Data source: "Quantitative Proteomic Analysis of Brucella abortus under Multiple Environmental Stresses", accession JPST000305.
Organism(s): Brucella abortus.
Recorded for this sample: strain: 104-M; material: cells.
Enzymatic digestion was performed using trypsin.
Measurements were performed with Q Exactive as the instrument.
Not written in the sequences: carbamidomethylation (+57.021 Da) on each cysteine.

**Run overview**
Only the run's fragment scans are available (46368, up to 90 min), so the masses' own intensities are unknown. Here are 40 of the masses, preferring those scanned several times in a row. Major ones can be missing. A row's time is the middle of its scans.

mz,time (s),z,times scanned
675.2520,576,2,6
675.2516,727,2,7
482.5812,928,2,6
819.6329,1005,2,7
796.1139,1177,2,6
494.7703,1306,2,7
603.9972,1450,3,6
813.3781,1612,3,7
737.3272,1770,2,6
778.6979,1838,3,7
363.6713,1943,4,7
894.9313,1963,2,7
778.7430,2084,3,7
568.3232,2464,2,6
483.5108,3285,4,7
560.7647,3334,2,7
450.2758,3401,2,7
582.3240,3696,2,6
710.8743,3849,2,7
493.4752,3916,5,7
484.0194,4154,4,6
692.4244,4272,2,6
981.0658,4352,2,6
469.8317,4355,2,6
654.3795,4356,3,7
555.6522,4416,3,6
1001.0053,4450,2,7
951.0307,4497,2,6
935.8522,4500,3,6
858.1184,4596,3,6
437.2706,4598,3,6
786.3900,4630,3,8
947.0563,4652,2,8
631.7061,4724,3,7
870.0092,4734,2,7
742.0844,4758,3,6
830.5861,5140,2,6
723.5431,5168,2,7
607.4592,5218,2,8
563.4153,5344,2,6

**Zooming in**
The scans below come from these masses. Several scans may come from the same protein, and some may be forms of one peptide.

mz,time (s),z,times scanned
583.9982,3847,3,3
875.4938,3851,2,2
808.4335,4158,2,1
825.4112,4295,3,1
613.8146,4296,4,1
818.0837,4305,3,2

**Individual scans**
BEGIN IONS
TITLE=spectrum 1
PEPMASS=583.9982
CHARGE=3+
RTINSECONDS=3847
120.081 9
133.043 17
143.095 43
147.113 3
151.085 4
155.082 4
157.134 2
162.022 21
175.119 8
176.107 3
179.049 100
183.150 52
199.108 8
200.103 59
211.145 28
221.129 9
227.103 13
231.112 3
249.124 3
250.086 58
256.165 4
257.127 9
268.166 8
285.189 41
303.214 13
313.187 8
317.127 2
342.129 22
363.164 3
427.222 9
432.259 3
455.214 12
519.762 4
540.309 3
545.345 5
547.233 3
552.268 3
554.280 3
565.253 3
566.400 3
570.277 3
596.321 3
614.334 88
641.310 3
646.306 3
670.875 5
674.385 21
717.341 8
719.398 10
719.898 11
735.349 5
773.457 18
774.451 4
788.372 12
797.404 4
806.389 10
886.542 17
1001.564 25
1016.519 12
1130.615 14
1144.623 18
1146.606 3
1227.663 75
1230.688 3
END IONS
Labelled peaks: 175.119 (y1), 200.103 (b3), 268.166 (GLP internal), 303.214 (y2), 313.187 (b4), 342.129 (PED internal), 432.259 (y3), 455.214 (LPED internal), 545.345 (y4), 552.268 (PLPED internal), 554.280 (PEDLV internal), 614.334 (y10++), 670.875 (y11++), 674.385 (y5), 719.398 (y12++), 719.898 (y12++ isotope), 773.457 (y6), 886.542 (y7), 1001.564 (y8), 1130.615 (y9), 1227.663 (y10)
Leading candidate: AAGLPLPEDLVELEKR, 0.99
From: Uncharacterized protein (BruAb1_0066, Q57FV0)

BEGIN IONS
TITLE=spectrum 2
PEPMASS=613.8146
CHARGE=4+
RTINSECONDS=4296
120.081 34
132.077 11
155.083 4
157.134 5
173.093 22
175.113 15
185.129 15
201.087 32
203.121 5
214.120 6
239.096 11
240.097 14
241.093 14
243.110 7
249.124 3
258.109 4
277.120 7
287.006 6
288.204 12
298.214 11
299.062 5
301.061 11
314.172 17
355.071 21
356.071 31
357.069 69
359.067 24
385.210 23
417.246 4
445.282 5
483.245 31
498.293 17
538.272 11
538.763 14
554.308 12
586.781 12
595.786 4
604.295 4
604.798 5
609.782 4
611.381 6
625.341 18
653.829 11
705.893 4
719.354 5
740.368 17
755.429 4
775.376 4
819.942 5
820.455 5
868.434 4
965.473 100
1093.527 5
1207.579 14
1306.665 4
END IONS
Labelled peaks: 120.081 (F immonium), 157.134 (IA-CO internal), 173.093 (a2), 185.129 (IA internal), 201.087 (b2), 214.120 (VN internal), 240.097 (EQ-H2O internal), 243.110 (NQ internal), 249.124 (FE-CO internal), 258.109 (EQ internal), 277.120 (FE internal), 288.204 (y2), 298.214 (IAL internal), 314.172 (b3), 385.210 (b4), 417.246 (y3), 445.282 (ALLF internal), 483.245 (y8++), 498.293 (b5), 538.272 (y9-H2O++), 538.763 (y9-NH3++), 554.308 (y4), 595.786 (y10-NH3++), 604.295 (y10++), 604.798 (y10++ isotope), 611.381 (b6), 625.341 (y5), 653.829 (y11++), 719.354 (y12++), 740.368 (y6), 868.434 (y7), 965.473 (y8), 1093.527 (y9), 1207.579 (y10), 1306.665 (y11)
Leading candidate: AEIALLFEQMVNQPQDAHEIR, 0.99
From: Uncharacterized protein (BruAb1_0066, Q57FV0)

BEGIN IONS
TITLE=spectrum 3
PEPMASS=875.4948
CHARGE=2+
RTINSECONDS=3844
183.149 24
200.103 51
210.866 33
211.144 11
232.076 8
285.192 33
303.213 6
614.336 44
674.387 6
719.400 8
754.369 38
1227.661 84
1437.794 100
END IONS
Same neutral mass as scan 1, in a different charge state and at about the same time. Shared peaks include scan 1's b3, y2, y5, y10, y10++ and y12++.
Labelled peaks: 183.149 (LP-CO internal), 200.103 (b3), 211.144 (LP internal), 303.213 (y2), 614.336 (y10++), 674.387 (y5), 719.400 (y12++), 1227.661 (y10), 1437.794 (y12)
Leading candidate: AAGLPLPEDLVELEKR, 0.90
From: Uncharacterized protein (BruAb1_0066, Q57FV0)

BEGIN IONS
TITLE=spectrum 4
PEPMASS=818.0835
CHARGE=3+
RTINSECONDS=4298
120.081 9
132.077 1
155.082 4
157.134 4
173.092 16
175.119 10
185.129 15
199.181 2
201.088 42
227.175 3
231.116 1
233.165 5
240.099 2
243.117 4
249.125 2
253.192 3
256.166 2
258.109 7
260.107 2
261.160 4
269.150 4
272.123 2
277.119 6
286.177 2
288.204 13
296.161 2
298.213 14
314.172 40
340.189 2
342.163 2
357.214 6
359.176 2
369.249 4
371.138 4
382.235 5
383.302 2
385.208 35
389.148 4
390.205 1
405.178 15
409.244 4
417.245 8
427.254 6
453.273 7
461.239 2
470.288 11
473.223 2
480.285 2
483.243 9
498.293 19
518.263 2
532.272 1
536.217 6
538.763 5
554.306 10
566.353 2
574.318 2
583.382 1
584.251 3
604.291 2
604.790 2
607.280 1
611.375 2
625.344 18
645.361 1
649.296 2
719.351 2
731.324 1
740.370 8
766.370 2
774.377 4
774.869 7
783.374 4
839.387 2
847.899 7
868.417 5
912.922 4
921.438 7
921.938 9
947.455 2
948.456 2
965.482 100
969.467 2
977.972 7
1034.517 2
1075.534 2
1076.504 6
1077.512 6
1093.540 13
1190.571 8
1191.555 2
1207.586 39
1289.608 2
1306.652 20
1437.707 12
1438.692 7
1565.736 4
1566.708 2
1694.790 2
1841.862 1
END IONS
Same neutral mass as scan 2, in a different charge state and at about the same time. Recurring here: scan 2's y6, y8, y8++, y9, y10, y10++, y11 and y12++.
Labelled peaks: 120.081 (F immonium), 157.134 (IA-CO internal), 173.092 (a2), 175.119 (y1), 185.129 (IA internal), 199.181 (LL-CO internal), 201.088 (b2), 227.175 (LL internal), 231.116 (MV internal), 233.165 (LF-CO internal), 240.099 (EQ-H2O internal), 249.125 (FE-CO internal), 258.109 (EQ internal), 260.107 (QM internal), 261.160 (LF internal), 277.119 (FE internal), 286.177 (a3), 288.204 (y2), 296.161 (b3-H2O), 298.213 (IAL internal), 314.172 (b3), 357.214 (a4), 359.176 (QMV internal), 371.138 (EQM-H2O internal), 385.208 (b4), 389.148 (EQM internal), 390.205 (LFE internal), 405.178 (FEQ internal), 417.245 (y3), 427.254 (EIAL internal), 480.285 (b5-H2O), 483.243 (y8++), 498.293 (b5), 518.263 (LFEQ internal), 536.217 (FEQM internal), 538.763 (y9-NH3++), 554.306 (y4), 583.382 (a6), 604.291 (y10++), 604.790 (y10++ isotope), 611.375 (b6), 625.344 (y5), 719.351 (y12++), 740.370 (y6), 774.377 (y13-H2O++), 774.869 (y13-NH3++), 783.374 (y13++), 839.387 (y14-NH3++), 847.899 (y14++), 912.922 (y15-NH3++), 921.438 (y15++), 921.938 (y15++ isotope), 948.456 (y8-NH3), 965.482 (y8), 969.467 (y16-NH3++), 977.972 (y16++), 1034.517 (y17++), 1075.534 (y9-H2O), 1076.504 (y9-NH3), 1077.512 (y9-NH3 isotope), 1093.540 (y9), 1190.571 (y10-NH3), 1207.586 (y10), 1306.652 (y11), 1437.707 (y12), 1565.736 (y13), 1694.790 (y14), 1841.862 (y15)
Leading candidate: AEIALLFEQMVNQPQDAHEIR, 0.99
From: Uncharacterized protein (BruAb1_0066, Q57FV0)

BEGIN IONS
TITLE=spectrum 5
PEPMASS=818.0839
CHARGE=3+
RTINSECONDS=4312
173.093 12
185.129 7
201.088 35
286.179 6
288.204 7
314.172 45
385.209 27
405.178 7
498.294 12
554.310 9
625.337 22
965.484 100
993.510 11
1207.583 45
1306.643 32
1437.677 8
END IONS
The same neutral mass as scan 2, in a different charge state and at about the same time. The peaks in common include that scan's b4, b5, y2, y4, y5, y8, y10 and y11.
Labelled peaks: 173.093 (a2), 185.129 (IA internal), 201.088 (b2), 286.179 (a3), 288.204 (y2), 314.172 (b3), 385.209 (b4), 405.178 (FEQ internal), 498.294 (b5), 554.310 (y4), 625.337 (y5), 965.484 (y8), 1207.583 (y10), 1306.643 (y11), 1437.677 (y12)
Leading candidate: AEIALLFEQMVNQPQDAHEIR, 0.99
From: Uncharacterized protein (BruAb1_0066, Q57FV0)

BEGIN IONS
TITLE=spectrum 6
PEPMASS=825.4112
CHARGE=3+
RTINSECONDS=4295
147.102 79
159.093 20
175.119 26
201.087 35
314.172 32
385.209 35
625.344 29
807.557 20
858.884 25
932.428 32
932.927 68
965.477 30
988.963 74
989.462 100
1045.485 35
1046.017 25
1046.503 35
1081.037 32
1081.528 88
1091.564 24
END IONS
Labelled peaks: 175.119 (y1), 201.087 (b2), 314.172 (b3), 385.209 (b4), 625.344 (y5), 858.884 (y14++), 932.428 (y15++), 932.927 (y15++ isotope), 965.477 (y8), 988.963 (y16++), 989.462 (y16++ isotope), 1081.037 (y18++)
Leading candidate: AEIALLFEQMVNQPQDAHEIR with a sodium ion in place of a proton (+21.982 Da); the site is not settled, 0.40
From: Uncharacterized protein (BruAb1_0066, Q57FV0), if the peptide is right

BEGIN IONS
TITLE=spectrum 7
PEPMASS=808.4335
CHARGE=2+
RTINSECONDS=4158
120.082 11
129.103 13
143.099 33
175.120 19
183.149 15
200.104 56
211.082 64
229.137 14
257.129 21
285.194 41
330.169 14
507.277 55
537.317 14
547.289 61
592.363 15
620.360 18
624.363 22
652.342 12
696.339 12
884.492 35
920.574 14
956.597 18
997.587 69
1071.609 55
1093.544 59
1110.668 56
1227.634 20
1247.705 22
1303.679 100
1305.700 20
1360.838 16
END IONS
Labelled peaks: 129.103 (y1-H2O), 200.104 (b3), 652.342 (y11++), 1093.544 (y9), 1227.634 (b12), 1303.679 (y11)
Leading candidate: AAGLPLPEDLVELEK plus a sodium ion in place of a proton (+21.982 Da), site not determined, 0.40
From: Uncharacterized protein (BruAb1_0066, Q57FV0), if the peptide is right

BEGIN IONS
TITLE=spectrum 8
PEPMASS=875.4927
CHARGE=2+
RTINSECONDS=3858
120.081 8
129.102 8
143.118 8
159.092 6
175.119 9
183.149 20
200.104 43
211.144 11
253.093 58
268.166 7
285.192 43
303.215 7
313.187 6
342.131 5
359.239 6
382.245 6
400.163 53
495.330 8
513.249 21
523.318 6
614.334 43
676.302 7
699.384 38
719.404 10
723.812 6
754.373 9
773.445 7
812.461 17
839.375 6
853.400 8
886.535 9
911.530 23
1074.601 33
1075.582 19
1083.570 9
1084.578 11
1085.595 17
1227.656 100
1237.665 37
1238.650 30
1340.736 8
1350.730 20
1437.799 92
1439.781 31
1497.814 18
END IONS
The same neutral mass as scan 1, in a different charge state and at about the same time. The peaks in common include scan 1's b4, y1, y2, y6, y7, y10, y10++ and y12++.
Labelled peaks: 175.119 (y1), 200.104 (b3), 268.166 (GLP internal), 285.192 (a4), 303.215 (y2), 313.187 (b4), 342.131 (PED internal), 495.330 (a6), 523.318 (b6), 614.334 (y10++), 719.404 (y12++), 773.445 (y6), 886.535 (y7), 1227.656 (y10), 1340.736 (y11), 1437.799 (y12)
Leading candidate: AAGLPLPEDLVELEKR, 0.99
From: Uncharacterized protein (BruAb1_0066, Q57FV0)
Probable co-eluting peptide: DHFLYYVLPGGEALR (2+, m/z 875.46): 253.093 (b2), 359.239 (y3), 400.163 (b3), 513.249 (b4), 699.384 (y7), 812.461 (y8), 839.375 (b6), 911.530 (y9), 1074.601 (y10), 1237.665 (y11), 1497.814 (y13)

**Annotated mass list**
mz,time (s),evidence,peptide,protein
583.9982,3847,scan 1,AAGLPLPEDLVELEKR,Uncharacterized protein (Q57FV0)
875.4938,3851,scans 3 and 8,AAGLPLPEDLVELEKR,Uncharacterized protein (Q57FV0)
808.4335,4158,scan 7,"AAGLPLPEDLVELEK and a sodium ion in place of a proton (+21.982 Da), position not fixed by the fragments (only a guess)","Uncharacterized protein (Q57FV0), if the peptide is right"
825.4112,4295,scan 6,AEIALLFEQMVNQPQDAHEIR with a sodium ion in place of a proton (+21.982 Da); the site is not settled (only a guess),"Uncharacterized protein (Q57FV0), if the peptide is right"
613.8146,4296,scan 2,AEIALLFEQMVNQPQDAHEIR,Uncharacterized protein (Q57FV0)
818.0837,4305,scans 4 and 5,AEIALLFEQMVNQPQDAHEIR,Uncharacterized protein (Q57FV0)

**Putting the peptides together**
- Scans 1, 2, 3, 4, 5 and 8: 2 peptides of Uncharacterized protein (BruAb1_0066, Q57FV0). These scans cover residues 8-28 and 40-55 of its 62 residues. Scans 6 and 7 may belong here too.